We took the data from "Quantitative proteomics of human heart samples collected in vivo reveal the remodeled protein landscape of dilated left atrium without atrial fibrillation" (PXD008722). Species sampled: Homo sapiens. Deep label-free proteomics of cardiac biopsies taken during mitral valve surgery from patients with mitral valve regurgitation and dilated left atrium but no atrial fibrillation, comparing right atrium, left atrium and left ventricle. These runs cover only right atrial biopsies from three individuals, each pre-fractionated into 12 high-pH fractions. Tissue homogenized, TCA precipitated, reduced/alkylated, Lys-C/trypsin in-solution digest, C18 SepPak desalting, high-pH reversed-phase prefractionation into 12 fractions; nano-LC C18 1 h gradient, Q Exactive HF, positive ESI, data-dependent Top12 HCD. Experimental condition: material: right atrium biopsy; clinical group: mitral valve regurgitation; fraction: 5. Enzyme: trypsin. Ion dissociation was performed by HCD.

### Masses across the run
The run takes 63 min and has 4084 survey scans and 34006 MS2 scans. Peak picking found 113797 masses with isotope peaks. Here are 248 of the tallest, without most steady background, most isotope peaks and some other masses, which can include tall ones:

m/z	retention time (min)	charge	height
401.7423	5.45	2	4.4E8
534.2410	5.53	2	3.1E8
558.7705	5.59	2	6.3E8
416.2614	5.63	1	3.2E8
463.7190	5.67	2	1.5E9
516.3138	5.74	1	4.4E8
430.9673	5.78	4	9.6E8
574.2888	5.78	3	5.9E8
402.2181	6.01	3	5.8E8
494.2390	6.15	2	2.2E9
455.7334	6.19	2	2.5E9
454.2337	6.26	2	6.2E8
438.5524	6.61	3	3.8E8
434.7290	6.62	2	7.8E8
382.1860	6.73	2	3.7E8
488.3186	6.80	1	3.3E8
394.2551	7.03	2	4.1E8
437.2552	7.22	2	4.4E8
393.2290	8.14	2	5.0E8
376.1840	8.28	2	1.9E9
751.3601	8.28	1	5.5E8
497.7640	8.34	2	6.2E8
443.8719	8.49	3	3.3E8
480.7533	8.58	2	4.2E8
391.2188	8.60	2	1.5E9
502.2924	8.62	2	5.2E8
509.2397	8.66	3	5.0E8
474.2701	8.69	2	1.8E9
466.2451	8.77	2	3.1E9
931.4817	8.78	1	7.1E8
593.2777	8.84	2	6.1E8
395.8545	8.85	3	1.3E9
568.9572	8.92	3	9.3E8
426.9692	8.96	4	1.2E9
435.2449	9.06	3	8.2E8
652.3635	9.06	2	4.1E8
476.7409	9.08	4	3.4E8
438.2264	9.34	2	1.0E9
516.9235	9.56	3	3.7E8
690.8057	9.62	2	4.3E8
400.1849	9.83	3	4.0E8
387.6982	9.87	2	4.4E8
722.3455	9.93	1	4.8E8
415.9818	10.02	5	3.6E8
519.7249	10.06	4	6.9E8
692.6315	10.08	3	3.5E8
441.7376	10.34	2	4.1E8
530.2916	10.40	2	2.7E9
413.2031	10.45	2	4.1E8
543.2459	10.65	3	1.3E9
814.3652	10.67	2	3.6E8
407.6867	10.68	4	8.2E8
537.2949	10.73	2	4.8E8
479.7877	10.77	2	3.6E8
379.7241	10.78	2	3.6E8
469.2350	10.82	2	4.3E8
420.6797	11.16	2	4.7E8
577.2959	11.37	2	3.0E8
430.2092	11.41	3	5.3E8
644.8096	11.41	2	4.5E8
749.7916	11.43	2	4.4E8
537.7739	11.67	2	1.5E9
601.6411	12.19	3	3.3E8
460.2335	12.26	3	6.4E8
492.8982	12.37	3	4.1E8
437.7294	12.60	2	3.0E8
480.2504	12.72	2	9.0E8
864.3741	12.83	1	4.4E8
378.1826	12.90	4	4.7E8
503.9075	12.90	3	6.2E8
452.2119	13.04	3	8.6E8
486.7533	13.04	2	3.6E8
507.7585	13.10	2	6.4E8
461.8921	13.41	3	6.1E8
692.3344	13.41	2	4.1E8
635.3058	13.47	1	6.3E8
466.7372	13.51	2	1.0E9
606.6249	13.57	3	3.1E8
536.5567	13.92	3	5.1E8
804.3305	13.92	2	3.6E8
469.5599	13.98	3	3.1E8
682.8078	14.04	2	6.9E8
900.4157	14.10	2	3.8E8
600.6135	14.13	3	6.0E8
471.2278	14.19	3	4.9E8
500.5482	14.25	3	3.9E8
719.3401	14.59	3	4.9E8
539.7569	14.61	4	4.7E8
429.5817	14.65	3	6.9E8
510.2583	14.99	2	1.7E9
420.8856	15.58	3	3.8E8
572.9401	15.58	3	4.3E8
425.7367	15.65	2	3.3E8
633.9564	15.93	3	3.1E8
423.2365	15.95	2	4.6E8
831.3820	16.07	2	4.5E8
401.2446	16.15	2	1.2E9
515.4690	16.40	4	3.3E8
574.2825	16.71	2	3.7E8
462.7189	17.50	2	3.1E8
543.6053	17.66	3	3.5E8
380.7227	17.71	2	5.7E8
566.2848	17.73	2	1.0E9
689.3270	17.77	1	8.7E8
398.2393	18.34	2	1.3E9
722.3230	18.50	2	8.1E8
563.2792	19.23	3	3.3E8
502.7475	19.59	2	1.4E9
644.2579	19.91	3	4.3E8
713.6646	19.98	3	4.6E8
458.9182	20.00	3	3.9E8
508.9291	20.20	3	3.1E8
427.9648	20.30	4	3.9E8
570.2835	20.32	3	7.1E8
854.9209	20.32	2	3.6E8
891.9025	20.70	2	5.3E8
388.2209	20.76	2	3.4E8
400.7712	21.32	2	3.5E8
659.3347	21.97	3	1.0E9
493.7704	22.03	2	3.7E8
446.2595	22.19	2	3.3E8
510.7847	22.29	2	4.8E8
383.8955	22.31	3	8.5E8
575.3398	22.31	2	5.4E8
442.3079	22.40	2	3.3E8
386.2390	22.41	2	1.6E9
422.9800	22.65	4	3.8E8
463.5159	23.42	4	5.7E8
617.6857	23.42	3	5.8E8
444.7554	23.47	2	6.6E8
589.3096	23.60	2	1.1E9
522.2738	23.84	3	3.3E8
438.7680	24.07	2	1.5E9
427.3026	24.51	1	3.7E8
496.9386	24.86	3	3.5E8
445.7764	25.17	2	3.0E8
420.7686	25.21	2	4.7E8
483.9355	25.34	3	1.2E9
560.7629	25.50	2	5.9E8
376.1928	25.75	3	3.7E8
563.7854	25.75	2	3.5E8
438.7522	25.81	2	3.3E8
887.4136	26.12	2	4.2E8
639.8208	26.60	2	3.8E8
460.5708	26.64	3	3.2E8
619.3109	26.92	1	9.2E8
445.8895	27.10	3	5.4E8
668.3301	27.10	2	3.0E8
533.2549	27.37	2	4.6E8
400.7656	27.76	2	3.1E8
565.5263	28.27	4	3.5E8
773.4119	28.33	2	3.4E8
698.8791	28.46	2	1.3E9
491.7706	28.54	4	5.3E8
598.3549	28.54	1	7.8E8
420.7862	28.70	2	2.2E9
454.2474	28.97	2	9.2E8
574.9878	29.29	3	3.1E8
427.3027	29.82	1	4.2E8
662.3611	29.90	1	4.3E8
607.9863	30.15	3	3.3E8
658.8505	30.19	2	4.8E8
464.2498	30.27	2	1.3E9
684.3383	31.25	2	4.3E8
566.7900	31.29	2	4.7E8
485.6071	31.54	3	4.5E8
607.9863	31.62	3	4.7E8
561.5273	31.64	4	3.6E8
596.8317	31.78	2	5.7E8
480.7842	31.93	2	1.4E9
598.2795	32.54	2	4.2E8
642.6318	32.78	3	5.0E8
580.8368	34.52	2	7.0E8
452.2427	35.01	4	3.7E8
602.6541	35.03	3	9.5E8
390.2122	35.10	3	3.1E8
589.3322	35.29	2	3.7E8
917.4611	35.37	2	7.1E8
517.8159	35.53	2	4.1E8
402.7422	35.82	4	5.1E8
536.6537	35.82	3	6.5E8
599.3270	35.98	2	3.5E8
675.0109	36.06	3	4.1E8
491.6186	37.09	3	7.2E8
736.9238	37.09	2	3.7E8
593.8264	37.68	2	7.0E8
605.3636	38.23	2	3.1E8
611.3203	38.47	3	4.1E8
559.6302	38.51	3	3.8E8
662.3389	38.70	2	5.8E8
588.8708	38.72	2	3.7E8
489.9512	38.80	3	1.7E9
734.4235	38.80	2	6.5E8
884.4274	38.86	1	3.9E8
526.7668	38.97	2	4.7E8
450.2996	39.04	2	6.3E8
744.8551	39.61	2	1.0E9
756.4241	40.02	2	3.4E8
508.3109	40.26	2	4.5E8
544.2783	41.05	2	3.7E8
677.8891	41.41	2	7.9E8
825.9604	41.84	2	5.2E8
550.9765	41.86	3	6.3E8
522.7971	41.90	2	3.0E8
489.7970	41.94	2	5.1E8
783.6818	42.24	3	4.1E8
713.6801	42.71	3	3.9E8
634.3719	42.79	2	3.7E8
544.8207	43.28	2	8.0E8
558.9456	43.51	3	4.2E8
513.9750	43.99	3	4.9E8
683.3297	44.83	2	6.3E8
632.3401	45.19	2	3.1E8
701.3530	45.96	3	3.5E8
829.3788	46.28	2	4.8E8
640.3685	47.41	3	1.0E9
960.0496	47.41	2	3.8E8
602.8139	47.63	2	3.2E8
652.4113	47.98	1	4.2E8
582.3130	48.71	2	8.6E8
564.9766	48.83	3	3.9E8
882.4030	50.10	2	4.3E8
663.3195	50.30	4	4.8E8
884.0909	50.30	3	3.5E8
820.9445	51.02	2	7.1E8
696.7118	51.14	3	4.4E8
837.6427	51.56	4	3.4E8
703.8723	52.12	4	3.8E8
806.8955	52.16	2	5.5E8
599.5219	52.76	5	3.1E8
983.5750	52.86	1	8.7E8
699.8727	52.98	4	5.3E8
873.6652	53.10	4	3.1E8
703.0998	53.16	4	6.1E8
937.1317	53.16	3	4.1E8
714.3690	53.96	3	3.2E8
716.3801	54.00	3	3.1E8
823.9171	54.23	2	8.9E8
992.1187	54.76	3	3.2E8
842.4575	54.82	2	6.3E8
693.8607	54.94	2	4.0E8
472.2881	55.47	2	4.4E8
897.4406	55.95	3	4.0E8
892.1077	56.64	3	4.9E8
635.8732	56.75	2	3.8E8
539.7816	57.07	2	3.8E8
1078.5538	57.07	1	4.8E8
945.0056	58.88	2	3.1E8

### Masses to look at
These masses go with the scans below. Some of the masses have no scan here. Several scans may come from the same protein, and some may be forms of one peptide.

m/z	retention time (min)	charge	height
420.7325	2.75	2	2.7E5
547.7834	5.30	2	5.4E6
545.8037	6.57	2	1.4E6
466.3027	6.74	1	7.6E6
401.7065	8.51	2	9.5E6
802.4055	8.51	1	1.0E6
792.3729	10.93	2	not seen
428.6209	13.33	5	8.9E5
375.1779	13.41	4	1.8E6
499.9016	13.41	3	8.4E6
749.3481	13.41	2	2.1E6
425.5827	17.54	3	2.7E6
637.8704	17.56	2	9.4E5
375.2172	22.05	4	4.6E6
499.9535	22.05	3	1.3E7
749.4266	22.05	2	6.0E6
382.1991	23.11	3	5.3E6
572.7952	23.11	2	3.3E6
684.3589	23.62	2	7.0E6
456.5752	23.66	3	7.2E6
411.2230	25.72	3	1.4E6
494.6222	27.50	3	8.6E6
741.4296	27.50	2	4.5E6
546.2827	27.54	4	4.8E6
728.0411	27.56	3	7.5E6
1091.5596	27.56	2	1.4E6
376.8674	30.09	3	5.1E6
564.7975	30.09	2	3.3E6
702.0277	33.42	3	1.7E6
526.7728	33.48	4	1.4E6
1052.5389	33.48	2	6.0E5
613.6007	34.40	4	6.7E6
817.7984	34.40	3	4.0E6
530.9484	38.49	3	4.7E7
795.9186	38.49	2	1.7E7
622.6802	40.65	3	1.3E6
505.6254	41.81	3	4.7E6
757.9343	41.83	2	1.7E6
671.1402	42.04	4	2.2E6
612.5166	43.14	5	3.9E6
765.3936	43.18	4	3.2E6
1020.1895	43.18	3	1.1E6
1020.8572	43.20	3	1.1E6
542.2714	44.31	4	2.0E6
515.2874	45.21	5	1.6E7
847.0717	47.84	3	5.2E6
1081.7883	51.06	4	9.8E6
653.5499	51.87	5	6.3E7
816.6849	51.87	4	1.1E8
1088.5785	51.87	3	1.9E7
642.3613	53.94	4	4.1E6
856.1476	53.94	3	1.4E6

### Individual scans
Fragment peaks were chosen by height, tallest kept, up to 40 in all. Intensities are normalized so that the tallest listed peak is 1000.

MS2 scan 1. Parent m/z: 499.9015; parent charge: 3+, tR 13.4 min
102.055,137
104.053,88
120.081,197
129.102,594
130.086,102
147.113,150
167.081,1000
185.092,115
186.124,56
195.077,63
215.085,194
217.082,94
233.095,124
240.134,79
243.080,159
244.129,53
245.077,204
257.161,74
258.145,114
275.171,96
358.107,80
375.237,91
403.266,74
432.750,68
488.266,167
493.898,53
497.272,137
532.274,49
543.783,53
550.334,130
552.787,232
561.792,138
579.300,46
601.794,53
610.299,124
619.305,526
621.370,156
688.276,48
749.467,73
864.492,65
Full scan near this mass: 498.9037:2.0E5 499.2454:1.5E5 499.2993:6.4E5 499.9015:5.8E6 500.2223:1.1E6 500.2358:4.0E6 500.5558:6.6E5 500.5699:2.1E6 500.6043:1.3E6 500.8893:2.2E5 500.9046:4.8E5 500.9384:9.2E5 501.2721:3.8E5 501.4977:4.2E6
Peak identities: y1+ (147.113); y2+ (275.171); y3+ (403.266); y4+ (550.334); y5+ (621.370); y6+ (749.467); y6++ (375.237); y7+ (864.492); y7++ (432.750); y8++ (497.272); y9++ (561.792); y10++ (619.305); y1-H2O+ (129.102); y1-NH3+ (130.086); y2-H2O+ (257.161); y2-NH3+ (258.145); y8-H2O++ (488.266); y9-H2O++ (552.787); y10-H2O++ (610.299); b2-H2O+ (243.080); b3-H2O+ (358.107); a1+ (102.055); a2+ (233.095); parent-H2O+++ (493.898); int. DE-CO (217.082); int. DK (244.129); int. DE (245.077); imm M (104.053); imm F (120.081)
Proposed sequence: EMDEEDKAFKQK [99%]
Source protein: Translation machinery-associated protein 7 (TMA7, Q9Y2S6)

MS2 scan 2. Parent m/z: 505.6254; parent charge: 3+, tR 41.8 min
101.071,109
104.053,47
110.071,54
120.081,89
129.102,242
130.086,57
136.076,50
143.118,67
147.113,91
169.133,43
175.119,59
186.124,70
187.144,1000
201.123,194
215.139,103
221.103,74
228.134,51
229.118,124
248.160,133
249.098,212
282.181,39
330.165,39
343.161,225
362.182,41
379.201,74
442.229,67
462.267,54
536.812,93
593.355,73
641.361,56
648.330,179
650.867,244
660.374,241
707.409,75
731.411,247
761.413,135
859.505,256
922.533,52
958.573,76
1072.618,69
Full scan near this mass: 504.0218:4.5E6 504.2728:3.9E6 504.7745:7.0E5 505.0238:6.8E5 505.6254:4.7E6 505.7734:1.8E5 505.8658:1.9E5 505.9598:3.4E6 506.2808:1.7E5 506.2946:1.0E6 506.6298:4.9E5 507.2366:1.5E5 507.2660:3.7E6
Peak identities: y1+ (147.113); y2+ (248.160); y3+ (379.201); y6+ (660.374); y7+ (731.411); y8+ (859.505); y9+ (958.573); y10+ (1072.618); y10++ (536.812); y11++ (593.355); y12++ (650.867); y13++ (707.409); b2+ (215.139); b3+ (330.165); y1-H2O+ (129.102); y1-NH3+ (130.086); a2+ (187.144); int. LD-CO (201.123); int. IN (228.134); int. LD (229.118); int. PAL (282.181); int. DIN (343.161); int. DINV (442.229); imm M (104.053)
Proposed sequence: TLDINVKAPALMTK [99%]
Source protein: Dehydrogenase/reductase SDR family member 4 (DHRS4, Q9BTZ2) (or a close relative)

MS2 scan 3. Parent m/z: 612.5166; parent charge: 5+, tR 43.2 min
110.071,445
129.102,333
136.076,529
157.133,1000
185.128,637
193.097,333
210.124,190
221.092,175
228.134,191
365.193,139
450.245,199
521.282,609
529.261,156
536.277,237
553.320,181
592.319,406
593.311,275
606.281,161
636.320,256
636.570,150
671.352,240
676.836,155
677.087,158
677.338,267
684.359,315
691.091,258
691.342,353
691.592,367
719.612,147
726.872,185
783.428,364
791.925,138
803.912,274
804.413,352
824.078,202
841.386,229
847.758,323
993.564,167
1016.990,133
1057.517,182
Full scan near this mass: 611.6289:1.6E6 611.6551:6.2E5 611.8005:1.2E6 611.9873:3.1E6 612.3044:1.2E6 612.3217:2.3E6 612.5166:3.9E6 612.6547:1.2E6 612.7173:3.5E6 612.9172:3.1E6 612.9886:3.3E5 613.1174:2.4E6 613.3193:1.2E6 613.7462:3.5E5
Peak identities: y4+ (450.245); y5+ (521.282); y6+ (592.319); y7++ (365.193); y11+ (1057.517); y11++ (529.261); y12++ (593.311); y14++ (671.352); y16++ (791.925); y23+++ (824.078); y24+++ (847.758); b2+ (185.128); y15-NH3++ (726.872); a2+ (157.133); int. GY-CO (193.097); int. GY (221.092); imm H (110.071); imm Y (136.076)
Proposed sequence: ALLGYADNQC(cam)KLELQGVKGGVDHAAAFGR [90%]
Source protein: Glyoxalase domain-containing protein 4 (GLOD4, Q9HC38)

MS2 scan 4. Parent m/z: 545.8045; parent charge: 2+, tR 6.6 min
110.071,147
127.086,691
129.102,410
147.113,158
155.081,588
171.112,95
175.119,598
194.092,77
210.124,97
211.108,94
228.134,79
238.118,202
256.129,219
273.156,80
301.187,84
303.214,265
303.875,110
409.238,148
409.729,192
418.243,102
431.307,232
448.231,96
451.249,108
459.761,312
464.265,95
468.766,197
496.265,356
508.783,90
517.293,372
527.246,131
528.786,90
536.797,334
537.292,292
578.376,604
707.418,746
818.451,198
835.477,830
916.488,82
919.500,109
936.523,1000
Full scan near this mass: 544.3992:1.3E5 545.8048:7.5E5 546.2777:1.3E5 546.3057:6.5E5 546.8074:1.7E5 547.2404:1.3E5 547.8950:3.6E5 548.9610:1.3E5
Peak identities: y1+ (175.119); y2+ (303.214); y3+ (431.307); y4+ (578.376); y5+ (707.418); y6+ (835.477); y6++ (418.243); y7+ (936.523); y7++ (468.766); y8++ (517.293); b2+ (155.081); b3+ (256.129); b8+ (916.488); y6-NH3+ (818.451); y6-H2O++ (409.238); y6-NH3++ (409.729); y7-NH3+ (919.500); y7-H2O++ (459.761); y8-NH3++ (508.783); b3-H2O+ (238.118); a2+ (127.086); a3+ (228.134); parent-H2O++ (536.797); parent-NH3++ (537.292)
Proposed sequence: GPTQEFKKR [99%]
Source protein: Alpha-2-macroglobulin (A2M, P01023)

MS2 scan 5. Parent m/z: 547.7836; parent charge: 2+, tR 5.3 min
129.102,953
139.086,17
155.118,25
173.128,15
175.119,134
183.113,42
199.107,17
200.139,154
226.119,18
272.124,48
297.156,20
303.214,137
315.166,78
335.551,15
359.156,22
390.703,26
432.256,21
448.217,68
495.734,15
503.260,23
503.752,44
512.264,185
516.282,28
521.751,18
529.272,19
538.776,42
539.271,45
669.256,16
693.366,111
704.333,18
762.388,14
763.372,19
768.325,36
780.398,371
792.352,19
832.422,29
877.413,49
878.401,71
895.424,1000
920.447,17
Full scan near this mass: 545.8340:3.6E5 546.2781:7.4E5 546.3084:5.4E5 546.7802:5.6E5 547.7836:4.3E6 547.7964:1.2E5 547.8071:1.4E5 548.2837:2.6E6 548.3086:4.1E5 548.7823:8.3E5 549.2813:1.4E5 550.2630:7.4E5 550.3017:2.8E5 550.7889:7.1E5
Peak identities: y1+ (175.119); y2+ (303.214); y3+ (432.256); y5+ (693.366); y6+ (780.398); y6++ (390.703); y7+ (895.424); y7++ (448.217); y8++ (512.264); b2+ (200.139); b3+ (315.166); b7+ (792.352); b8+ (920.447); y4-NH3+ (529.272); y6-H2O+ (762.388); y6-NH3+ (763.372); y7-H2O+ (877.413); y7-NH3+ (878.401); y8-H2O++ (503.260); y8-NH3++ (503.752); b2-NH3+ (183.113); b3-H2O+ (297.156); parent-H2O++ (538.776); parent-NH3++ (539.271)
Proposed sequence: AKDSFNEKR [99%]
Source protein: Reticulon-4 (RTN4, Q9NQC3)

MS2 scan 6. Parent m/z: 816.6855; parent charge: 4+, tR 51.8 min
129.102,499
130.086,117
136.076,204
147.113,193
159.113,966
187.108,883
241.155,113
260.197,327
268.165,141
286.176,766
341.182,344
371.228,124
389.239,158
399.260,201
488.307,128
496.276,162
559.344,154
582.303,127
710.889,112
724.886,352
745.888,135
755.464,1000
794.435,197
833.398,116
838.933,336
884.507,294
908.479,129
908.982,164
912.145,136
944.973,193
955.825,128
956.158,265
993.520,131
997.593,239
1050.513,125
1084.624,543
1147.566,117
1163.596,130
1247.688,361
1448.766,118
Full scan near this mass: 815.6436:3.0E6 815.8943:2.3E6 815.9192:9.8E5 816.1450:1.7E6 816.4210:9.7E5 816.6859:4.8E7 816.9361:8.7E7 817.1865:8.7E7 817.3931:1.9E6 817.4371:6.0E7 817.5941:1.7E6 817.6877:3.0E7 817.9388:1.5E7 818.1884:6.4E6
Peak identities: y1+ (147.113); y2+ (260.197); y3+ (389.239); y4+ (488.307); y5+ (559.344); y7+ (755.464); y8+ (884.507); y9+ (997.593); y10+ (1084.624); y11+ (1247.688); y14++ (794.435); y16++ (908.479); y25+++ (912.145); y26+++ (955.825); y27+++ (993.520); b2+ (187.108); b3+ (286.176); b4+ (399.260); b14+ (1448.766); b14++ (724.886); b16++ (838.933); b18++ (944.973); y1-H2O+ (129.102); y1-NH3+ (130.086); y3-H2O+ (371.228); b3-H2O+ (268.165); a2+ (159.113); int. PDK (341.182); int. PVAVE (496.276); imm Y (136.076); y16++ isotope (908.982); y26+++ isotope (956.158)
Proposed sequence: SVVLMSHLGRPDGVPMPDKYSLEPVAVELK [99%]
Source protein: Phosphoglycerate kinase 1 (PGK1, P00558)

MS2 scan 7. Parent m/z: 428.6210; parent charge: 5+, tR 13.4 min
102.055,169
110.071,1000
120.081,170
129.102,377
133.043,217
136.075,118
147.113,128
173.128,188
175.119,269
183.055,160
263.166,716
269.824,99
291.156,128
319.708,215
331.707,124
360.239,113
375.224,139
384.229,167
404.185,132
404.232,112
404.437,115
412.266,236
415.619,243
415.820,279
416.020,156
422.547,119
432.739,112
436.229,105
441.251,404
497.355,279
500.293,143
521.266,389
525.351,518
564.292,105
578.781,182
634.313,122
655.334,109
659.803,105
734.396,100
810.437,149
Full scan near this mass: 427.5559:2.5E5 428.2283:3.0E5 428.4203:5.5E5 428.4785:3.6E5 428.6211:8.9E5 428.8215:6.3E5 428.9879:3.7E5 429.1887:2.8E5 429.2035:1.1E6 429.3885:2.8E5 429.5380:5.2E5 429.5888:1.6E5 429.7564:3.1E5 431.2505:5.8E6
Peak identities: y1+ (175.119); y3+ (360.239); y5+ (564.292); y7+ (734.396); y8++ (436.229); y8+++ (291.156); y12++ (659.803); b4+ (412.266); b5+ (525.351); b6++ (331.707); b12++ (634.313); y5-CH4SO+ (500.293); y8-CH4SO++ (404.232); a5+ (497.355); parent-CH4SO^5 (415.619); imm E (102.055); imm H (110.071); imm C(cam) (133.043); parent-CH4SO^5 isotope (415.820); parent-CH4SO^5 2nd isotope (416.020)
Proposed sequence: RALALHGTC(cam)TGEHGIGM(ox)GKR via the M+1 peak [90%]
Source protein: Probable D-lactate dehydrogenase, mitochondrial (LDHD, Q86WU2)

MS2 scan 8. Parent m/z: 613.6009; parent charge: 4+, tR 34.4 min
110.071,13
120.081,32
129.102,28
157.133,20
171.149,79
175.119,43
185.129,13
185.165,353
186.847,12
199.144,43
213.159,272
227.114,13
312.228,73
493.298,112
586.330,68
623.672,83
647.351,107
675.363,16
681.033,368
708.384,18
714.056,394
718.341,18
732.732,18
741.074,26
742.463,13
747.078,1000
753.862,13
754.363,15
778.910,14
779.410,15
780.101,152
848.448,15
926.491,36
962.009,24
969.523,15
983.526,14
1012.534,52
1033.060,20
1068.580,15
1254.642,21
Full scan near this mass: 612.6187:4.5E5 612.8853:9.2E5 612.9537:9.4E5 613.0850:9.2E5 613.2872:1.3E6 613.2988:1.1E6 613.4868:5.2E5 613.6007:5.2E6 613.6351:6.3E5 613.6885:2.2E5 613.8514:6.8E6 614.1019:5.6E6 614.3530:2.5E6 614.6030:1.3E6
Peak identities: y1+ (175.119); y8++ (493.298); y10++ (586.330); y13++ (778.910); y16+++ (623.672); y17+++ (647.351); y18+++ (681.033); y19+++ (714.056); y20+++ (747.078); y21+++ (780.101); b2+ (213.159); b3+ (312.228); y14-NH3++ (848.448); y16-NH3++ (926.491); y17-NH3++ (962.009); y18-NH3++ (1012.534); a2+ (185.165); int. VV-CO (171.149); int. VV (199.144); y13++ isotope (779.410)
Proposed sequence: IVVVTAGVRQQEGESRLNLVQR [95%]
Source protein: L-lactate dehydrogenase B chain (LDHB, P07195)

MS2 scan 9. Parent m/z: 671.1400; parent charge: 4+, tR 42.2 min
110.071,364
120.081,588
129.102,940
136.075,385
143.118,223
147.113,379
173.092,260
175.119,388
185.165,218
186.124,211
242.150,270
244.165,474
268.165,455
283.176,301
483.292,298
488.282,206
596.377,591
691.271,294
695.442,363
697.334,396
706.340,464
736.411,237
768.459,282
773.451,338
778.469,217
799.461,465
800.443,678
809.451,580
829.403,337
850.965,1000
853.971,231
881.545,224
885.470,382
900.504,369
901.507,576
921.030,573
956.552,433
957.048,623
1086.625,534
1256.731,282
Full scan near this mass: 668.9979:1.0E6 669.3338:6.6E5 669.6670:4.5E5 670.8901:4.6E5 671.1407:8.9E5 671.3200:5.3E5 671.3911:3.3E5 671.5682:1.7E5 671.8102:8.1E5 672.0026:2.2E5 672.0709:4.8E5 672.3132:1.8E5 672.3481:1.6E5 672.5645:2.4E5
Peak identities: y1+ (175.119); y4+ (488.282); y7+ (773.451); y8+ (901.507); y10+ (1086.625); y12+ (1256.731); y14++ (736.411); y16++ (800.443); y17++ (850.965); y18++ (900.504); y19++ (957.048); b2+ (173.092); b8+ (768.459); b9+ (881.545); b3-H2O+ (268.165); int. PGK (283.176); int. PGKTV (483.292); int. PGKTVI (596.377)
Proposed sequence: ATIPGKTVIVTGANTGIGKQTALELAR via the M+1 peak [90%]
Source protein: Retinol dehydrogenase 13 (RDH13, Q8NBN7)

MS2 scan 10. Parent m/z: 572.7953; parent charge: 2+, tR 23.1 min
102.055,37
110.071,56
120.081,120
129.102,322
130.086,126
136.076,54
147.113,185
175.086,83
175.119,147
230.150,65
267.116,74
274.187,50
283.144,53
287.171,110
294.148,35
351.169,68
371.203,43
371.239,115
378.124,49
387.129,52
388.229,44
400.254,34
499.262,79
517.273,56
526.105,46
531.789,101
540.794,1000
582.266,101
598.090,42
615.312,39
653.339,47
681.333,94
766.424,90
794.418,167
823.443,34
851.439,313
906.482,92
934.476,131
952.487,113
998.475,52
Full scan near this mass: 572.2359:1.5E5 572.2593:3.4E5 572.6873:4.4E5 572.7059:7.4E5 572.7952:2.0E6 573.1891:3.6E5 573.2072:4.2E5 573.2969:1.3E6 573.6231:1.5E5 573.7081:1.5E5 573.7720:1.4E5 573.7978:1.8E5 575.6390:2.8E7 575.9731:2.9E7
Peak identities: y1+ (147.113); y2+ (294.148); y3+ (351.169); y8++ (499.262); b4+ (582.266); b5+ (681.333); b6+ (794.418); b7+ (851.439); b8+ (998.475); y1-H2O+ (129.102); y1-NH3+ (130.086); y2-CH4SO+ (230.150); y3-CH4SO+ (287.171); y4-CH4SO+ (400.254); b8-CH4SO+ (934.476); a2+ (283.144); a5+ (653.339); a6+ (766.424); a7+ (823.443); parent-CH4SO++ (540.794); int. RDV (371.203); imm F (120.081); imm Y (136.076)
Proposed sequence: FYRDVLGM(ox)K [99%]
Source protein: Glyoxalase domain-containing protein 4 (GLOD4, Q9HC38)

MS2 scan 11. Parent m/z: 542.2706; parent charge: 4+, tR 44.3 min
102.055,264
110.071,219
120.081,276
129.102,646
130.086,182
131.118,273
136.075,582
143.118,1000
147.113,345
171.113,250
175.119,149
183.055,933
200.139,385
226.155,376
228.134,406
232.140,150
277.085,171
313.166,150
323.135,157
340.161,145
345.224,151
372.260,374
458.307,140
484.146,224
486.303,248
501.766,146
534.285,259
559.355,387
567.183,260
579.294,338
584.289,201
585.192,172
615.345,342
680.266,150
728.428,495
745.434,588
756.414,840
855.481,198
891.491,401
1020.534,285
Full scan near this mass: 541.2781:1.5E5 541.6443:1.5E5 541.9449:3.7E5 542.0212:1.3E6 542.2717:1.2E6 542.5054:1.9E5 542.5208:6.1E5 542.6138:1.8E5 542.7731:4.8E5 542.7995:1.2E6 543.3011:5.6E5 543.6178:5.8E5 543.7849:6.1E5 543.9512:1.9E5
Peak identities: no assignments
Proposed sequence: unidentified

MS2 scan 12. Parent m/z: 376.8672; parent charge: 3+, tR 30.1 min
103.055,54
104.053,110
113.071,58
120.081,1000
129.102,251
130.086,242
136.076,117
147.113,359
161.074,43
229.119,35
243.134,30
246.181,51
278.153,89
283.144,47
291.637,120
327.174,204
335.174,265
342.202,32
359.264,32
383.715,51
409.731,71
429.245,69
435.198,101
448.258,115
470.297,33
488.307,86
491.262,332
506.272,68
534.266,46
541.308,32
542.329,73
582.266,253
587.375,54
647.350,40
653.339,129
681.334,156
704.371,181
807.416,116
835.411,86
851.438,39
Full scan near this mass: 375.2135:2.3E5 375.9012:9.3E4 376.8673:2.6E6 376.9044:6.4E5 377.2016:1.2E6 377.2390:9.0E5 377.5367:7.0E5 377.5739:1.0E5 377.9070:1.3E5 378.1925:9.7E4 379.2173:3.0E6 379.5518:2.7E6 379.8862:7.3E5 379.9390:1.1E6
Against scan 10, this peptide measures about 16.00 Da lighter. Recurring here: scan 10's b4+, b5+, b7+ and y1+. Shifted by that mass, divided by the ion's charge: scan 10's y2+ to 278.153, y3+ to 335.174, y8++ to 491.262.
Peak identities: y1+ (147.113); y2+ (278.153); y3+ (335.174); y4+ (448.258); y7++ (409.731); y8++ (491.262); b4+ (582.266); b4++ (291.637); b5+ (681.334); b7+ (851.438); y1-H2O+ (129.102); y1-NH3+ (130.086); a2+ (283.144); a5+ (653.339); int. YRD (435.198); int. YRDV (534.266); imm M (104.053); imm F (120.081); imm Y (136.076)
Proposed sequence: FYRDVLGMK [99%]
Source protein: Glyoxalase domain-containing protein 4 (GLOD4, Q9HC38)

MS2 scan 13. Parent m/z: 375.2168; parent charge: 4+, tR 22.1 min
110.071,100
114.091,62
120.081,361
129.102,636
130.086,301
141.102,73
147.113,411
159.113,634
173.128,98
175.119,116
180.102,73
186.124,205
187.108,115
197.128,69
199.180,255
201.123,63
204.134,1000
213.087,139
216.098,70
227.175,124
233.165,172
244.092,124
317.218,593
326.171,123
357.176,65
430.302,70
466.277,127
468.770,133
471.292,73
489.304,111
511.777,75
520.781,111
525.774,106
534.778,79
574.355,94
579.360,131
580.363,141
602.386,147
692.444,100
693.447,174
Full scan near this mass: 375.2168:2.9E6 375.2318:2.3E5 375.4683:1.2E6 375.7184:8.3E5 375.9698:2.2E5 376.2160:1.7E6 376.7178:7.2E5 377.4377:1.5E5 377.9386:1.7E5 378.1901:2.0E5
Peak identities: y1+ (147.113); y2+ (204.134); y3+ (317.218); y3++ (159.113); y4+ (430.302); y6+ (574.355); b2+ (227.175); b10++ (534.778); y1-H2O+ (129.102); y1-NH3+ (130.086); y2-H2O+ (186.124); y2-NH3+ (187.108); b10-H2O++ (525.774); a2+ (199.180); int. SI-CO (173.128); int. SI (201.123); imm H (110.071)
Proposed sequence: LLM(ox)HGKEVGSIIGK [90%]
Source protein: Poly(rC)-binding protein 1 (PCBP1, Q15365) (or a close relative)

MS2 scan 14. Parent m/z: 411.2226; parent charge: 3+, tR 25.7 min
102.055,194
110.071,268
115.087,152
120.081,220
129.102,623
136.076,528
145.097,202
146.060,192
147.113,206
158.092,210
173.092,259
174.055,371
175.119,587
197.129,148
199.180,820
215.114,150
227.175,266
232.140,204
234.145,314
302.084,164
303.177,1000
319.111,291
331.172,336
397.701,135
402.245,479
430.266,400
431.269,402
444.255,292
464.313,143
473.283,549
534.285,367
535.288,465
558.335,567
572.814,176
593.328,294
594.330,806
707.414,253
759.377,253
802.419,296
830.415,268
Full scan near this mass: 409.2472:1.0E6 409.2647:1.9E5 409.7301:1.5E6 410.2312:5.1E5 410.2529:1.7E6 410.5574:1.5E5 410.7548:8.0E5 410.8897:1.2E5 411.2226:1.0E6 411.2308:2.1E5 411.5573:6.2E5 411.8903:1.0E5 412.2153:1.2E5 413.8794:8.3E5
Peak identities: y1+ (175.119); y2+ (232.140); y3+ (303.177); y4+ (402.245); y5+ (473.283); y10++ (572.814); b3+ (331.172); b4+ (444.255); b6+ (759.377); b7+ (830.415); y1-NH3+ (158.092); y2-NH3+ (215.114); a7+ (802.419)
Proposed sequence: SSRLPW(diox)AVAGR [90%]
Source protein: Saccharopine dehydrogenase-like oxidoreductase (SCCPDH, Q8NBX0)

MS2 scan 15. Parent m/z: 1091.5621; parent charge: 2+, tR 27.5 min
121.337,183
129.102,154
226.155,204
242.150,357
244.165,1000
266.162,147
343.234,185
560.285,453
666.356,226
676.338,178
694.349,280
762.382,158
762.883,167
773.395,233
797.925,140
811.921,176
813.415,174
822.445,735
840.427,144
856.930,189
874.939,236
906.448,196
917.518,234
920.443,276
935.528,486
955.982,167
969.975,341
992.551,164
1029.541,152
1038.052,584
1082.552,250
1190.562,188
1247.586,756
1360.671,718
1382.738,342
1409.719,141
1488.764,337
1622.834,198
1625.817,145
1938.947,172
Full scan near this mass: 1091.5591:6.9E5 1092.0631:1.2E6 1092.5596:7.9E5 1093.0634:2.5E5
Peak identities: y2+ (244.165); y3+ (343.234); y5+ (560.285); y7+ (773.395); y11+ (1190.562); y12+ (1247.586); y13+ (1360.671); y14+ (1488.764); y15+ (1625.817); y15++ (813.415); y16++ (856.930); b3+ (242.150); b7+ (694.349); b8+ (822.445); b9+ (935.528); b10+ (992.551); b14+ (1409.719); b15++ (762.382); b16+ (1622.834); b16++ (811.921); b17++ (840.427); b18++ (920.443); b19+ (1938.947); b19++ (969.975); y1-H2O+ (129.102); y2-H2O+ (226.155); b7-H2O+ (676.338); b9-H2O+ (917.518); a7+ (666.356); parent-H2O++ (1082.552); int. HK (266.162); b15++ isotope (762.883)
Proposed sequence: AAVVESHKLGGTC(cam)VNVGC(cam)VPK [99%]
Source protein: Glutathione reductase, mitochondrial (GSR, P00390)

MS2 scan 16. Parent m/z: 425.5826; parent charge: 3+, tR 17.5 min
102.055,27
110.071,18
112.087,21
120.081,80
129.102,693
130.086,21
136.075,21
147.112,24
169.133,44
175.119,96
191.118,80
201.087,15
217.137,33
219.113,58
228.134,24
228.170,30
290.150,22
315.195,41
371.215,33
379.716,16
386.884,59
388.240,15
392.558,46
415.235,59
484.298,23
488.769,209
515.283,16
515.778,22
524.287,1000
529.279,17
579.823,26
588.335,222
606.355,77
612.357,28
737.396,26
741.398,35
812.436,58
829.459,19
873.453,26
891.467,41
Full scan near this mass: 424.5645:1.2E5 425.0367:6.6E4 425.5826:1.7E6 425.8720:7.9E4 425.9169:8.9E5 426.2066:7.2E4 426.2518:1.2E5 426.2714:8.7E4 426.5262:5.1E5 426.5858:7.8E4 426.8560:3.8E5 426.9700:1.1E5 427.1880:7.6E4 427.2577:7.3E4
Peak identities: y1+ (175.119); y3+ (388.240); y5++ (315.195); y6++ (379.716); y7+ (829.459); y7++ (415.235); y8++ (488.769); y9++ (524.287); y10++ (588.335); y10+++ (392.558); b2+ (228.170); y3-NH3+ (371.215); y4-NH3+ (484.298); y5-NH3+ (612.357); y6-NH3+ (741.398); y7-NH3+ (812.436); y9-H2O++ (515.283); y9-NH3++ (515.778); y10-NH3++ (579.823); int. AF-CO (191.118); int. AE (201.087); int. AF (219.113); int. AFA (290.150); imm E (102.055); imm R-NH3 (112.087); imm F (120.081)
Proposed sequence: VKAFAEQLGRR [99%]
Source protein: Probable D-lactate dehydrogenase, mitochondrial (LDHD, Q86WU2)

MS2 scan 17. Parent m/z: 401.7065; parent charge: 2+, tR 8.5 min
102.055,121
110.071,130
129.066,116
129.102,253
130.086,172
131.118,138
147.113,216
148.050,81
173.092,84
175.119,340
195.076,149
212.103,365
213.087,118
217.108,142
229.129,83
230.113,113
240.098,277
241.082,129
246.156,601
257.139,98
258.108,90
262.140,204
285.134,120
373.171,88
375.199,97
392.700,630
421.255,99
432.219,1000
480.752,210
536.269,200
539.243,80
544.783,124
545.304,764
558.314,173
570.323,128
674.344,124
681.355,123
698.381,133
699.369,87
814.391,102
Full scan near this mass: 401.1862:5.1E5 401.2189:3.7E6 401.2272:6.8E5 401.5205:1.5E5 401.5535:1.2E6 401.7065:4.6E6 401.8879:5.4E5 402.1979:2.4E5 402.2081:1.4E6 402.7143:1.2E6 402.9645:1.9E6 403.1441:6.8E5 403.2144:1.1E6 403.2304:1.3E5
Peak identities: y1+ (175.119); y2+ (246.156); y3+ (375.199); y4+ (432.219); y5+ (545.304); y6+ (674.344); b2+ (258.108); y2-NH3+ (229.129); b2-H2O+ (240.098); b2-NH3+ (241.082); b5-H2O+ (539.243); a2+ (230.113); parent-H2O++ (392.700); imm E (102.055)
Proposed sequence: QELGEAR [99%]
Source protein: Prefoldin subunit 6 (PFDN6, O15212)

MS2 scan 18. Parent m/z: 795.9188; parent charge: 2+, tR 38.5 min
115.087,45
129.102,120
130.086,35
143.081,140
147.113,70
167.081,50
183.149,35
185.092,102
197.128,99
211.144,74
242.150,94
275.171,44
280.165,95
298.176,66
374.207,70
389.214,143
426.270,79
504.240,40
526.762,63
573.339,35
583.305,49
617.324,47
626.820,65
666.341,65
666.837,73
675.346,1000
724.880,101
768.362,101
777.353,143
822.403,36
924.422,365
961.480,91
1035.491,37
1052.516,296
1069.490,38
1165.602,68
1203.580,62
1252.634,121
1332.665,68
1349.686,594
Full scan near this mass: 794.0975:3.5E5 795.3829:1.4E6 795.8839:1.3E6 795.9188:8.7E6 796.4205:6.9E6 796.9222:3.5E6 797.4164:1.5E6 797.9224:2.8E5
Peak identities: y1+ (147.113); y3+ (275.171); y4+ (389.214); y5+ (504.240); y6+ (617.324); y7+ (777.353); y8+ (924.422); y9+ (1052.516); y9++ (526.762); y10+ (1165.602); y10++ (583.305); y11+ (1252.634); y11++ (626.820); y12+ (1349.686); y12++ (675.346); y13++ (724.880); b2+ (143.081); b3+ (242.150); y1-H2O+ (129.102); y1-NH3+ (130.086); y9-NH3+ (1035.491); y12-NH3+ (1332.665); y12-H2O++ (666.341); y12-NH3++ (666.837); a2+ (115.087); int. PS-H2O (167.081); int. PS (185.092); int. VP (197.128); int. PSI-H2O (280.165); int. PSI (298.176); int. PSIK (426.270); int. PSIKF (573.339)
Proposed sequence: AAVPSIKFC(cam)LDNGAK [99%]
Source protein: Phosphoglycerate kinase 1 (PGK1, P00558)

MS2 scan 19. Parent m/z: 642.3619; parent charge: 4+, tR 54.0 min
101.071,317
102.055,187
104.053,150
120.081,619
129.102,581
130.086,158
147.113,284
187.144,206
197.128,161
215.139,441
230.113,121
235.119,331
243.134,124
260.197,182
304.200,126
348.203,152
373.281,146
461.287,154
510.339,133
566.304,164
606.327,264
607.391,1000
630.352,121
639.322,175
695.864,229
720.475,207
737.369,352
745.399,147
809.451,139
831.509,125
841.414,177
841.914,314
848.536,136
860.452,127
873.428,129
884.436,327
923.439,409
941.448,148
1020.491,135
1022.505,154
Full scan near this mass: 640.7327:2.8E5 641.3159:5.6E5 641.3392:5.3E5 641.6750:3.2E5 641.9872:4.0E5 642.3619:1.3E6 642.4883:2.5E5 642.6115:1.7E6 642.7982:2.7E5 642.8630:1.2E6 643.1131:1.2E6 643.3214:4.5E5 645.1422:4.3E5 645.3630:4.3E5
Peak identities: y1+ (147.113); y2+ (260.197); y3+ (373.281); y3++ (187.144); y4+ (510.339); y5+ (607.391); y5++ (304.200); y6+ (720.475); y7+ (848.536); b6+ (630.352); b8+ (873.428); b9+ (1020.491); b11++ (639.322); b12++ (695.864); b13++ (745.399); y1-H2O+ (129.102); y1-NH3+ (130.086); y7-NH3+ (831.509); int. EL-CO (215.139); int. TQ (230.113); int. PH (235.119); int. EL (243.134); int. LPH (348.203); int. LPHL (461.287); imm Q (101.071); imm E (102.055); imm F (120.081)
Proposed sequence: KDSLSVNEFKELVTQQLPHLLK [99%]
Source protein: Protein S100-A13 (S100A13, Q99584)

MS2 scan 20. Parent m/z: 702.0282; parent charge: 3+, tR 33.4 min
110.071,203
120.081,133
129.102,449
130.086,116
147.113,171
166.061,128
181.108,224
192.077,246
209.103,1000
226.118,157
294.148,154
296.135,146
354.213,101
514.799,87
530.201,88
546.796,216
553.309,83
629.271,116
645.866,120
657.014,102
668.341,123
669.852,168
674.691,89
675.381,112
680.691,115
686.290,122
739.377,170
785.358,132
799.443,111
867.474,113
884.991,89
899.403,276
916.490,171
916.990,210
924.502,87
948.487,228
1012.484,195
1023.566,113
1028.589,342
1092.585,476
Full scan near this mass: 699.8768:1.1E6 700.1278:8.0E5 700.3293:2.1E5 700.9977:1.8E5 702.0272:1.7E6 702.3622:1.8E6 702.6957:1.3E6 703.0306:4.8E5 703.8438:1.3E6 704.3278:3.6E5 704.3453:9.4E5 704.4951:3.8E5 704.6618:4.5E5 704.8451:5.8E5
Peak identities: y1+ (147.113); y2+ (294.148); y6+ (668.341); y7+ (739.377); y8+ (867.474); y10+ (1092.585); y10++ (546.796); y18++ (948.487); b2+ (209.103); b3+ (296.135); b5+ (530.201); b6+ (629.271); b7+ (686.290); b8+ (785.358); b9+ (899.403); b10+ (1012.484); y1-H2O+ (129.102); y1-NH3+ (130.086); y7-CH4SO+ (675.381); y10-CH4SO+ (1028.589); y10-CH4SO++ (514.799); y18-CH4SO++ (916.490); a2+ (181.108); parent-CH4SO+++ (680.691); int. PQ (226.118); int. PQK (354.213); imm H (110.071); imm F (120.081); y18-CH4SO++ isotope (916.990)
Proposed sequence: AHSSM(ox)VGVNLPQKAGGFLM(ox)K [99%]
Source protein: Phosphoglycerate kinase 1 (PGK1, P00558)

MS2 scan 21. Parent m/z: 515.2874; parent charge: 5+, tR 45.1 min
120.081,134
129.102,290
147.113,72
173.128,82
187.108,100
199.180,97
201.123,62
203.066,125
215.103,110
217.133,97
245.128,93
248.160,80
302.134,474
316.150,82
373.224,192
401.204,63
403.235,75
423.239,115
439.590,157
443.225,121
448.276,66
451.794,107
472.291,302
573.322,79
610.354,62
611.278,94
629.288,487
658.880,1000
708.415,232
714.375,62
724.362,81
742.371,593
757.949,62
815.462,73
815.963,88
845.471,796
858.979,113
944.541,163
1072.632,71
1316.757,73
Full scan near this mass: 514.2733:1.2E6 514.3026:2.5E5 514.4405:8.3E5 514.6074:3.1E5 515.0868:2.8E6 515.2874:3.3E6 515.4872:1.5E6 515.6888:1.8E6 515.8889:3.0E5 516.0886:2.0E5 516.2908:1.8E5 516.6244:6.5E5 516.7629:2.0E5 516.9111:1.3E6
Peak identities: no assignments
Proposed sequence: no confident match

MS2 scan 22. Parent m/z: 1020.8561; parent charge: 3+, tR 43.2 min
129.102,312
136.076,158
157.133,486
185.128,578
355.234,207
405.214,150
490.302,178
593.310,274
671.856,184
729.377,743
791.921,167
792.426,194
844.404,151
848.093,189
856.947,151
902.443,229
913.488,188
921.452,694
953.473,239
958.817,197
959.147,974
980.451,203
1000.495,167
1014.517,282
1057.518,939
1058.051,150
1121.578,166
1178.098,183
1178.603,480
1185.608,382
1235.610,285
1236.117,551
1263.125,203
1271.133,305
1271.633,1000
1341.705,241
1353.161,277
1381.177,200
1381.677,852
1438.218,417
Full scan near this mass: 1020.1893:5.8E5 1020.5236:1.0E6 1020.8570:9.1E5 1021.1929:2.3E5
Peak identities: y7+ (729.377); y8+ (844.404); y10+ (1000.495); y11+ (1057.518); y12+ (1185.608); y12++ (593.310); y14+ (1341.705); y16++ (792.426); y17++ (856.947); y18++ (913.488); y21++ (1121.578); y22++ (1178.603); y23++ (1236.117); y24++ (1271.633); y25++ (1353.161); y26++ (1381.677); y26+++ (921.452); y27++ (1438.218); y27+++ (959.147); b2+ (185.128); b4+ (355.234); y24-NH3++ (1263.125); a2+ (157.133); parent-H2O+++ (1014.517); int. LGYA (405.214); imm Y (136.076)
Proposed sequence: ALLGYADNQC(cam)KLELQ(deam)GVKGGVDHAAAFGR via the M+1 peak [60%] / ALLGYADNQC(cam)KLELQGVKGGVDHAAAFGR via the M+2 peak [15%] / ALLGYADNQ(deam)C(cam)KLELQGVKGGVDHAAAFGR via the M+1 peak [10%] / ALLGYADN(deam)QC(cam)KLELQGVKGGVDHAAAFGR via the M+1 peak [5%]
The extra dalton could be deamidation or an isotope peak.
Source protein: Glyoxalase domain-containing protein 4 (GLOD4, Q9HC38)

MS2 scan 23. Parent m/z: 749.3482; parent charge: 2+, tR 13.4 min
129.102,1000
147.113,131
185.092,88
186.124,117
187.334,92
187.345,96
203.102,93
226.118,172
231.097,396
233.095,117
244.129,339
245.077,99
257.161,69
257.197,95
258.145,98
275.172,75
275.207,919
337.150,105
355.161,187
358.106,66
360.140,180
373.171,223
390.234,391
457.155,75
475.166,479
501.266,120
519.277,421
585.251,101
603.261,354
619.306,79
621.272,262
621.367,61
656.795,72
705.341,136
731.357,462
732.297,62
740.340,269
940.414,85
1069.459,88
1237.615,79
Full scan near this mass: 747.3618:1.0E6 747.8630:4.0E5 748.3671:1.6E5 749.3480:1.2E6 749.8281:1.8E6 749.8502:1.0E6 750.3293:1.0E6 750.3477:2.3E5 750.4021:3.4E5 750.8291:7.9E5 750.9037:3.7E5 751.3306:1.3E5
Same neutral mass as scan 1, at another charge and at about the same time. The peaks in common include scan 1's y1+, y2+, y5+ and y10++.
Peak identities: y1+ (147.113); y2+ (275.172); y5+ (621.367); y10+ (1237.615); y10++ (619.306); y1-H2O+ (129.102); y2-H2O+ (257.161); y2-NH3+ (258.145); b3-H2O+ (358.106); b10-H2O++ (603.261); a2+ (233.095); parent-H2O++ (740.340)
Proposed sequence: EMDEEDKAFKQK [90%]
Source protein: Translation machinery-associated protein 7 (TMA7, Q9Y2S6)

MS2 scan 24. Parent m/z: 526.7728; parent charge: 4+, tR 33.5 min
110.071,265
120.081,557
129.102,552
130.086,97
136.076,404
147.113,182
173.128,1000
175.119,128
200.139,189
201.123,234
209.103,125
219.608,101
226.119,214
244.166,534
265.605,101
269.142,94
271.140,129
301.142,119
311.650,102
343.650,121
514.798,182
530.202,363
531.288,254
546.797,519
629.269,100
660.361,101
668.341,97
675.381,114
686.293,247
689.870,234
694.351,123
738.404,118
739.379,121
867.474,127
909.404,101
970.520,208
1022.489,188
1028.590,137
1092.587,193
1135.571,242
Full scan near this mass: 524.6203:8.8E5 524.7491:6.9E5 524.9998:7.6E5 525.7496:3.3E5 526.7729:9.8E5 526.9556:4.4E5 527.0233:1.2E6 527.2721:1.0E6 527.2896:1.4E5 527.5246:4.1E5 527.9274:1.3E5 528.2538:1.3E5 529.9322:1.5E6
The same neutral mass as scan 20, in a different charge state and at about the same time. Recurring here: that scan's b6+, b7+, y1+, y6+, y7+, y8+, y10+ and y10++.
Peak identities: y1+ (147.113); y6+ (668.341); y7+ (739.379); y8+ (867.474); y10+ (1092.587); y10++ (546.797); y12++ (660.361); y14++ (738.404); b2+ (209.103); b5+ (530.202); b5++ (265.605); b6+ (629.269); b7+ (686.293); b7++ (343.650); y1-H2O+ (129.102); y1-NH3+ (130.086); y4-NH3++ (269.142); y7-CH4SO+ (675.381); y10-CH4SO+ (1028.590); y10-CH4SO++ (514.798); int. GVN (271.140); imm H (110.071); imm F (120.081)
Proposed sequence: AHSSM(ox)VGVNLPQKAGGFLM(ox)K [99%]
Source protein: Phosphoglycerate kinase 1 (PGK1, P00558)

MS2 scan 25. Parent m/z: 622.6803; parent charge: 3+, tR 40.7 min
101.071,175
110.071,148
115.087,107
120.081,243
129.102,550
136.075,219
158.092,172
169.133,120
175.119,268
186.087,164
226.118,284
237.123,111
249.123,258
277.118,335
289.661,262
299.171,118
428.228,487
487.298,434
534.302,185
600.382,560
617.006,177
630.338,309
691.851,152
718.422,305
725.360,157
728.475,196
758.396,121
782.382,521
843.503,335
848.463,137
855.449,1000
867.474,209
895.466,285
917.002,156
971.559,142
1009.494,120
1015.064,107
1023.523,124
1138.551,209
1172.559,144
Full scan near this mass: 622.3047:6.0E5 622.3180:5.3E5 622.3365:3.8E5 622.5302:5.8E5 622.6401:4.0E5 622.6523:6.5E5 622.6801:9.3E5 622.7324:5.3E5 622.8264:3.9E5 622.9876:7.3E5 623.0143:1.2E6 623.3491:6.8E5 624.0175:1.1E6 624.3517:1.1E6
Peak identities: y1+ (175.119); y4+ (487.298); y5+ (600.382); y6+ (728.475); y7+ (843.503); y8+ (971.559); b5+ (725.360); b6+ (782.382); b7+ (895.466); b8+ (1023.523); b9+ (1138.551); y1-NH3+ (158.092); b4-H2O++ (289.661); a7+ (867.474); parent-NH3+++ (617.006); int. GLQ (299.171); imm Q (101.071); imm Y (136.075)
Proposed sequence: RLYYEGLQDKLAQIR [99%]
Source protein: Hepatocyte growth factor-regulated tyrosine kinase substrate (HGS, O14964)

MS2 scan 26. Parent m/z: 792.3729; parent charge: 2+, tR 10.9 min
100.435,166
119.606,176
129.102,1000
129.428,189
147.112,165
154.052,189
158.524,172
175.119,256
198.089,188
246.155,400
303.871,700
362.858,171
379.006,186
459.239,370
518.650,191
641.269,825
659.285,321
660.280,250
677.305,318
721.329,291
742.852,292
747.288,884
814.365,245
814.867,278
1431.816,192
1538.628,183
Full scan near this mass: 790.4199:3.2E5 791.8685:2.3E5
Peak identities: no assignments
Proposed sequence: unknown

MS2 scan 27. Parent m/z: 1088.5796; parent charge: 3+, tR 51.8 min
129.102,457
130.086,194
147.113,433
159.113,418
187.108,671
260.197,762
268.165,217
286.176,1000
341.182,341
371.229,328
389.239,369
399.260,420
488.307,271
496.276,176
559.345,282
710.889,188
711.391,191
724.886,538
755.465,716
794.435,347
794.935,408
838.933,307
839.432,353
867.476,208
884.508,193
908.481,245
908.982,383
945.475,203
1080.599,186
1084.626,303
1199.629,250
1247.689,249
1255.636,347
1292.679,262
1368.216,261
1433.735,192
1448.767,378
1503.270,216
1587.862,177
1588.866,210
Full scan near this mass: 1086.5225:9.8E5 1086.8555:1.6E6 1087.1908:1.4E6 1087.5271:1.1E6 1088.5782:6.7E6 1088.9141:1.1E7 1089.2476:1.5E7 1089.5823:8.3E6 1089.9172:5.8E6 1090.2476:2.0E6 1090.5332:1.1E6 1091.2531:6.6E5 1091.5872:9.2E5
The same neutral mass as scan 6, at another charge and at about the same time. Shared peaks include scan 6's y4+, y5+, y7+, y8+, y10+, y11+, y14++ and y16++.
Peak identities: y1+ (147.113); y2+ (260.197); y3+ (389.239); y4+ (488.307); y5+ (559.345); y7+ (755.465); y8+ (884.508); y10+ (1084.626); y11+ (1247.689); y14+ (1587.862); y14++ (794.435); y16++ (908.481); b2+ (187.108); b3+ (286.176); b4+ (399.260); b8+ (867.476); b10+ (1080.599); b12+ (1292.679); b14+ (1448.767); b14++ (724.886); b16++ (838.933); y1-H2O+ (129.102); y1-NH3+ (130.086); y3-H2O+ (371.229); b3-H2O+ (268.165); a2+ (159.113); int. PDK (341.182); int. PVAVE (496.276); y14++ isotope (794.935); b16++ isotope (839.432); y16++ isotope (908.982); y14+ isotope (1588.866)
Proposed sequence: SVVLMSHLGRPDGVPMPDKYSLEPVAVELK [99%]
Source protein: Phosphoglycerate kinase 1 (PGK1, P00558)

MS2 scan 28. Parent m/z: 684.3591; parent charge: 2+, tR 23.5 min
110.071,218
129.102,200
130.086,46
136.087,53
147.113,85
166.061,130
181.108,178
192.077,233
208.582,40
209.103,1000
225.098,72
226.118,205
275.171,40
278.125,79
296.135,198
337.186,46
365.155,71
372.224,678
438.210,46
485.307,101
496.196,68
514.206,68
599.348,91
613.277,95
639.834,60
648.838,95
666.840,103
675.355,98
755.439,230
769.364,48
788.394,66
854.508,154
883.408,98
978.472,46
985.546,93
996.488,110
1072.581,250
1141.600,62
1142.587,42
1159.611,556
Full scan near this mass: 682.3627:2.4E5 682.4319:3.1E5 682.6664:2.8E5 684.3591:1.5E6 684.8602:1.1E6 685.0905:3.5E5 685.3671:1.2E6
Relative to scan 20, the neutral mass is about 736.36 Da lighter. The peaks in common include scan 20's b2+, b3+ and y1+.
Peak identities: y1+ (147.113); y2+ (275.171); y3+ (372.224); y4+ (485.307); y5+ (599.348); y7+ (755.439); y8+ (854.508); y9+ (985.546); y10+ (1072.581); y11+ (1159.611); y12++ (648.838); b2+ (209.103); b3+ (296.135); b5+ (514.206); b6+ (613.277); b8+ (769.364); b9+ (883.408); b10+ (996.488); y1-H2O+ (129.102); y1-NH3+ (130.086); y11-H2O+ (1141.600); y11-NH3+ (1142.587); y12-H2O++ (639.834); b3-H2O+ (278.125); b4-H2O+ (365.155); b5-H2O+ (496.196); b10-H2O+ (978.472); a2+ (181.108); parent-H2O++ (675.355); int. HS (225.098); int. PQ (226.118); imm H (110.071)
Proposed sequence: AHSSMVGVNLPQK [99%]
Source protein: Phosphoglycerate kinase 1 (PGK1, P00558)

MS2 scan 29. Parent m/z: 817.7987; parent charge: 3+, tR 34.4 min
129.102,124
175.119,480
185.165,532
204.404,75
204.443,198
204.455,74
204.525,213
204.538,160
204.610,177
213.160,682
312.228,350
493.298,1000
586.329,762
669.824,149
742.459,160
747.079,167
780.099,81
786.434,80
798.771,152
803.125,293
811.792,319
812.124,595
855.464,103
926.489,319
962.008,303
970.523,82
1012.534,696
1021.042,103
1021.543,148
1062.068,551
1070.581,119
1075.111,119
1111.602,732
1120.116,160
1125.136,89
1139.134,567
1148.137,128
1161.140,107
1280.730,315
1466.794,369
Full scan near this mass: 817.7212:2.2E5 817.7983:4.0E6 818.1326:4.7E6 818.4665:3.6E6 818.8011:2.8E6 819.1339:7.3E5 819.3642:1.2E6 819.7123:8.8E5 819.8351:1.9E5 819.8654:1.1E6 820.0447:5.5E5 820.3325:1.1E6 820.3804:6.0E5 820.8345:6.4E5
Same neutral mass as scan 8, in a different charge state and at about the same time. Recurring here: scan 8's b2+, b3+, y1+, y8++, y10++, y20+++ and y21+++.
Peak identities: y1+ (175.119); y6+ (742.459); y8++ (493.298); y10++ (586.329); y17++ (970.523); y18++ (1021.042); y19++ (1070.581); y20++ (1120.116); y20+++ (747.079); y21+++ (780.099); b2+ (213.160); b3+ (312.228); b12+ (1280.730); b14+ (1466.794); b16++ (855.464); b20++ (1075.111); b21++ (1139.134); y16-NH3++ (926.489); y17-NH3++ (962.008); y18-NH3++ (1012.534); y19-NH3++ (1062.068); y20-NH3++ (1111.602); y21-NH3++ (1161.140); a2+ (185.165); parent-H2O+++ (811.792); parent-NH3+++ (812.124); y18++ isotope (1021.543)
Proposed sequence: IVVVTAGVRQQEGESRLNLVQR [90%]
Source protein: L-lactate dehydrogenase B chain (LDHB, P07195)

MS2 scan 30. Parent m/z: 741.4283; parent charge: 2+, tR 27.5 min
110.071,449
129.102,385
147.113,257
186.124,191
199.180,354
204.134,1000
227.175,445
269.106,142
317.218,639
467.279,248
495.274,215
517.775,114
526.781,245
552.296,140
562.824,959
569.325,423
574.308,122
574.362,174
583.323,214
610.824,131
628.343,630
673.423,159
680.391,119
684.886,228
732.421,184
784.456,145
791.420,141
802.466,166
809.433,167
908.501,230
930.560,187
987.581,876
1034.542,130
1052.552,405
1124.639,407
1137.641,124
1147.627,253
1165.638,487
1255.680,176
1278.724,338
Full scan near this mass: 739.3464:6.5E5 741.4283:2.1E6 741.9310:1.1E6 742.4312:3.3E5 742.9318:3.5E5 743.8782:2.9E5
Relative to scan 13, the neutral mass is about 16.00 Da lighter. Shared peaks include scan 13's b2+, y1+, y2+ and y3+. Shifted by that mass, divided by the ion's charge: scan 13's b10++ to 526.781.
Peak identities: y1+ (147.113); y2+ (204.134); y3+ (317.218); y7+ (673.423); y8+ (802.466); y9+ (930.560); y10+ (987.581); y11+ (1124.639); y11++ (562.824); y12+ (1255.680); y12++ (628.343); y13++ (684.886); b2+ (227.175); b4+ (495.274); b5+ (552.296); b6+ (680.391); b7+ (809.433); b8+ (908.501); b10+ (1052.552); b10++ (526.781); b11+ (1165.638); b11++ (583.323); b12+ (1278.724); y1-H2O+ (129.102); y2-H2O+ (186.124); y8-H2O+ (784.456); b7-H2O+ (791.420); b10-H2O+ (1034.542); b10-H2O++ (517.775); b11-H2O+ (1147.627); a2+ (199.180); a4+ (467.279); a11+ (1137.641); parent-H2O++ (732.421); int. MH (269.106); imm H (110.071)
Proposed sequence: LLMHGKEVGSIIGK [99%]
Source protein: Poly(rC)-binding protein 1 (PCBP1, Q15365) (or a close relative)

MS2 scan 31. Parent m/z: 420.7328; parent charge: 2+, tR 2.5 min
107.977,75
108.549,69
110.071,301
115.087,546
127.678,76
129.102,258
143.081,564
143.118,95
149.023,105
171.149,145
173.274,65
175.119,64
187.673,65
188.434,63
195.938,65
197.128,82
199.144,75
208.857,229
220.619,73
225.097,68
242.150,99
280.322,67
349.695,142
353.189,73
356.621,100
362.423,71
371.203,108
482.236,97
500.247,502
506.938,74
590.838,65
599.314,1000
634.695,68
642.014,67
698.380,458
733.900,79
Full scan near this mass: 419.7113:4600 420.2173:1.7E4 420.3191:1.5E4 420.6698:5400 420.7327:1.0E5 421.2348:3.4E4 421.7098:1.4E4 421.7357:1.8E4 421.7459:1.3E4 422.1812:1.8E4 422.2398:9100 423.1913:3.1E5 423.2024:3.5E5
Peak identities: y3+ (371.203); y4+ (500.247); y5+ (599.314); y6+ (698.380); y6++ (349.695); b2+ (143.081); b3+ (242.150); y1-H2O+ (129.102); y3-H2O+ (353.189); y4-H2O+ (482.236); a2+ (115.087); int. VV-CO (171.149); int. VV (199.144); int. SH (225.097); imm H (110.071)
Proposed sequence: AAVVESHK [95%]
Source protein: Glutathione reductase, mitochondrial (GSR, P00390)

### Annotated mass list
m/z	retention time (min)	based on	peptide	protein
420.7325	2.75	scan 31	AAVVESHK	GSR
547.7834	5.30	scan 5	AKDSFNEKR	RTN4
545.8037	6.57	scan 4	GPTQEFKKR	A2M
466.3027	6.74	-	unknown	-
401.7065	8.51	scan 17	QELGEAR	PFDN6
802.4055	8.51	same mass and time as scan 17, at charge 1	QELGEAR	PFDN6
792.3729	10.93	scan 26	unknown	-
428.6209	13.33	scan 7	RALALHGTC(cam)TGEHGIGM(ox)GKR via the M+1 peak	LDHD
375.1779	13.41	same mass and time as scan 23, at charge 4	EMDEEDKAFKQK	TMA7
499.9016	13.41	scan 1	EMDEEDKAFKQK	TMA7
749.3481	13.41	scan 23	EMDEEDKAFKQK	TMA7
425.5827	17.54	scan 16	VKAFAEQLGRR	LDHD
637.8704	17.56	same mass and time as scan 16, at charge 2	VKAFAEQLGRR	LDHD
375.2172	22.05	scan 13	LLM(ox)HGKEVGSIIGK	PCBP1 (or a close relative)
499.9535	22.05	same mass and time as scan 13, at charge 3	LLM(ox)HGKEVGSIIGK	PCBP1 (or a close relative)
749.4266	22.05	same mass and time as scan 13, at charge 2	LLM(ox)HGKEVGSIIGK	PCBP1 (or a close relative)
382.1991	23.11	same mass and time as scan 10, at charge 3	FYRDVLGM(ox)K	GLOD4
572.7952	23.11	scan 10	FYRDVLGM(ox)K	GLOD4
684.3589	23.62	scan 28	AHSSMVGVNLPQK	PGK1
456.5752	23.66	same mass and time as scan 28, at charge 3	AHSSMVGVNLPQK	PGK1
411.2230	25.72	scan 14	SSRLPW(diox)AVAGR	SCCPDH
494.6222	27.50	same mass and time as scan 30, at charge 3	LLMHGKEVGSIIGK	PCBP1 (or a close relative)
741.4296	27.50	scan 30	LLMHGKEVGSIIGK	PCBP1 (or a close relative)
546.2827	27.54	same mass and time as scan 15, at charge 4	AAVVESHKLGGTC(cam)VNVGC(cam)VPK	GSR
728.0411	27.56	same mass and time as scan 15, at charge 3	AAVVESHKLGGTC(cam)VNVGC(cam)VPK	GSR
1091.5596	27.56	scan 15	AAVVESHKLGGTC(cam)VNVGC(cam)VPK	GSR
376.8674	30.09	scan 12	FYRDVLGMK	GLOD4
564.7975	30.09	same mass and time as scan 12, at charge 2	FYRDVLGMK	GLOD4
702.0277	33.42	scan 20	AHSSM(ox)VGVNLPQKAGGFLM(ox)K	PGK1
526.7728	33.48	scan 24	AHSSM(ox)VGVNLPQKAGGFLM(ox)K	PGK1
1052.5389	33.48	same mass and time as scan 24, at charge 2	AHSSM(ox)VGVNLPQKAGGFLM(ox)K	PGK1
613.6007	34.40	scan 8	IVVVTAGVRQQEGESRLNLVQR	LDHB
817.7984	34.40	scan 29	IVVVTAGVRQQEGESRLNLVQR	LDHB
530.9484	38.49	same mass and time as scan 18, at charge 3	AAVPSIKFC(cam)LDNGAK	PGK1
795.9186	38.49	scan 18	AAVPSIKFC(cam)LDNGAK	PGK1
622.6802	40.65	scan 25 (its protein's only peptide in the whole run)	RLYYEGLQDKLAQIR	HGS (rests on one peptide)
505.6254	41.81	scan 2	TLDINVKAPALMTK	DHRS4 (or a close relative)
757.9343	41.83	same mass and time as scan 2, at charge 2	TLDINVKAPALMTK	DHRS4 (or a close relative)
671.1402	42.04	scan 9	ATIPGKTVIVTGANTGIGKQTALELAR via the M+1 peak	RDH13
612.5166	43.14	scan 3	ALLGYADNQC(cam)KLELQGVKGGVDHAAAFGR	GLOD4
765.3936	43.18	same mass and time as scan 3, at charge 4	ALLGYADNQC(cam)KLELQGVKGGVDHAAAFGR	GLOD4
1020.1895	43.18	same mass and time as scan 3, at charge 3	ALLGYADNQC(cam)KLELQGVKGGVDHAAAFGR	GLOD4
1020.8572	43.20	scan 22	ALLGYADNQC(cam)KLELQ(deam)GVKGGVDHAAAFGR via the M+1 peak (uncertain)	GLOD4
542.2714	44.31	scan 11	unknown	-
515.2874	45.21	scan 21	unknown	-
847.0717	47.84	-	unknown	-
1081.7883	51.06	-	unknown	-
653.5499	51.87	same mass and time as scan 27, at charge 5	SVVLMSHLGRPDGVPMPDKYSLEPVAVELK	PGK1
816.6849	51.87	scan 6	SVVLMSHLGRPDGVPMPDKYSLEPVAVELK	PGK1
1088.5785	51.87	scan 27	SVVLMSHLGRPDGVPMPDKYSLEPVAVELK	PGK1
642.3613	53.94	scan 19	KDSLSVNEFKELVTQQLPHLLK	S100A13
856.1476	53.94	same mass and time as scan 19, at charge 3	KDSLSVNEFKELVTQQLPHLLK	S100A13

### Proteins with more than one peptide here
- Scans 3, 10, 12 and 22: 2 peptides of Glyoxalase domain-containing protein 4 (GLOD4, Q9HC38). These scans cover residues 22-30 and 188-216 of its 313 residues.
- Scans 6, 18, 20, 24, 27 and 28: 4 peptides of Phosphoglycerate kinase 1 (PGK1, P00558). These scans cover residues 42-86 and 172-191 of its 417 residues.
- Scans 7 and 16: 2 peptides of Probable D-lactate dehydrogenase, mitochondrial (LDHD, Q86WU2). These scans cover residues 444-473 of its 507 residues.
- Scans 15 and 31: 2 peptides of Glutathione reductase, mitochondrial (GSR, P00390). These scans cover residues 90-110 of its 522 residues.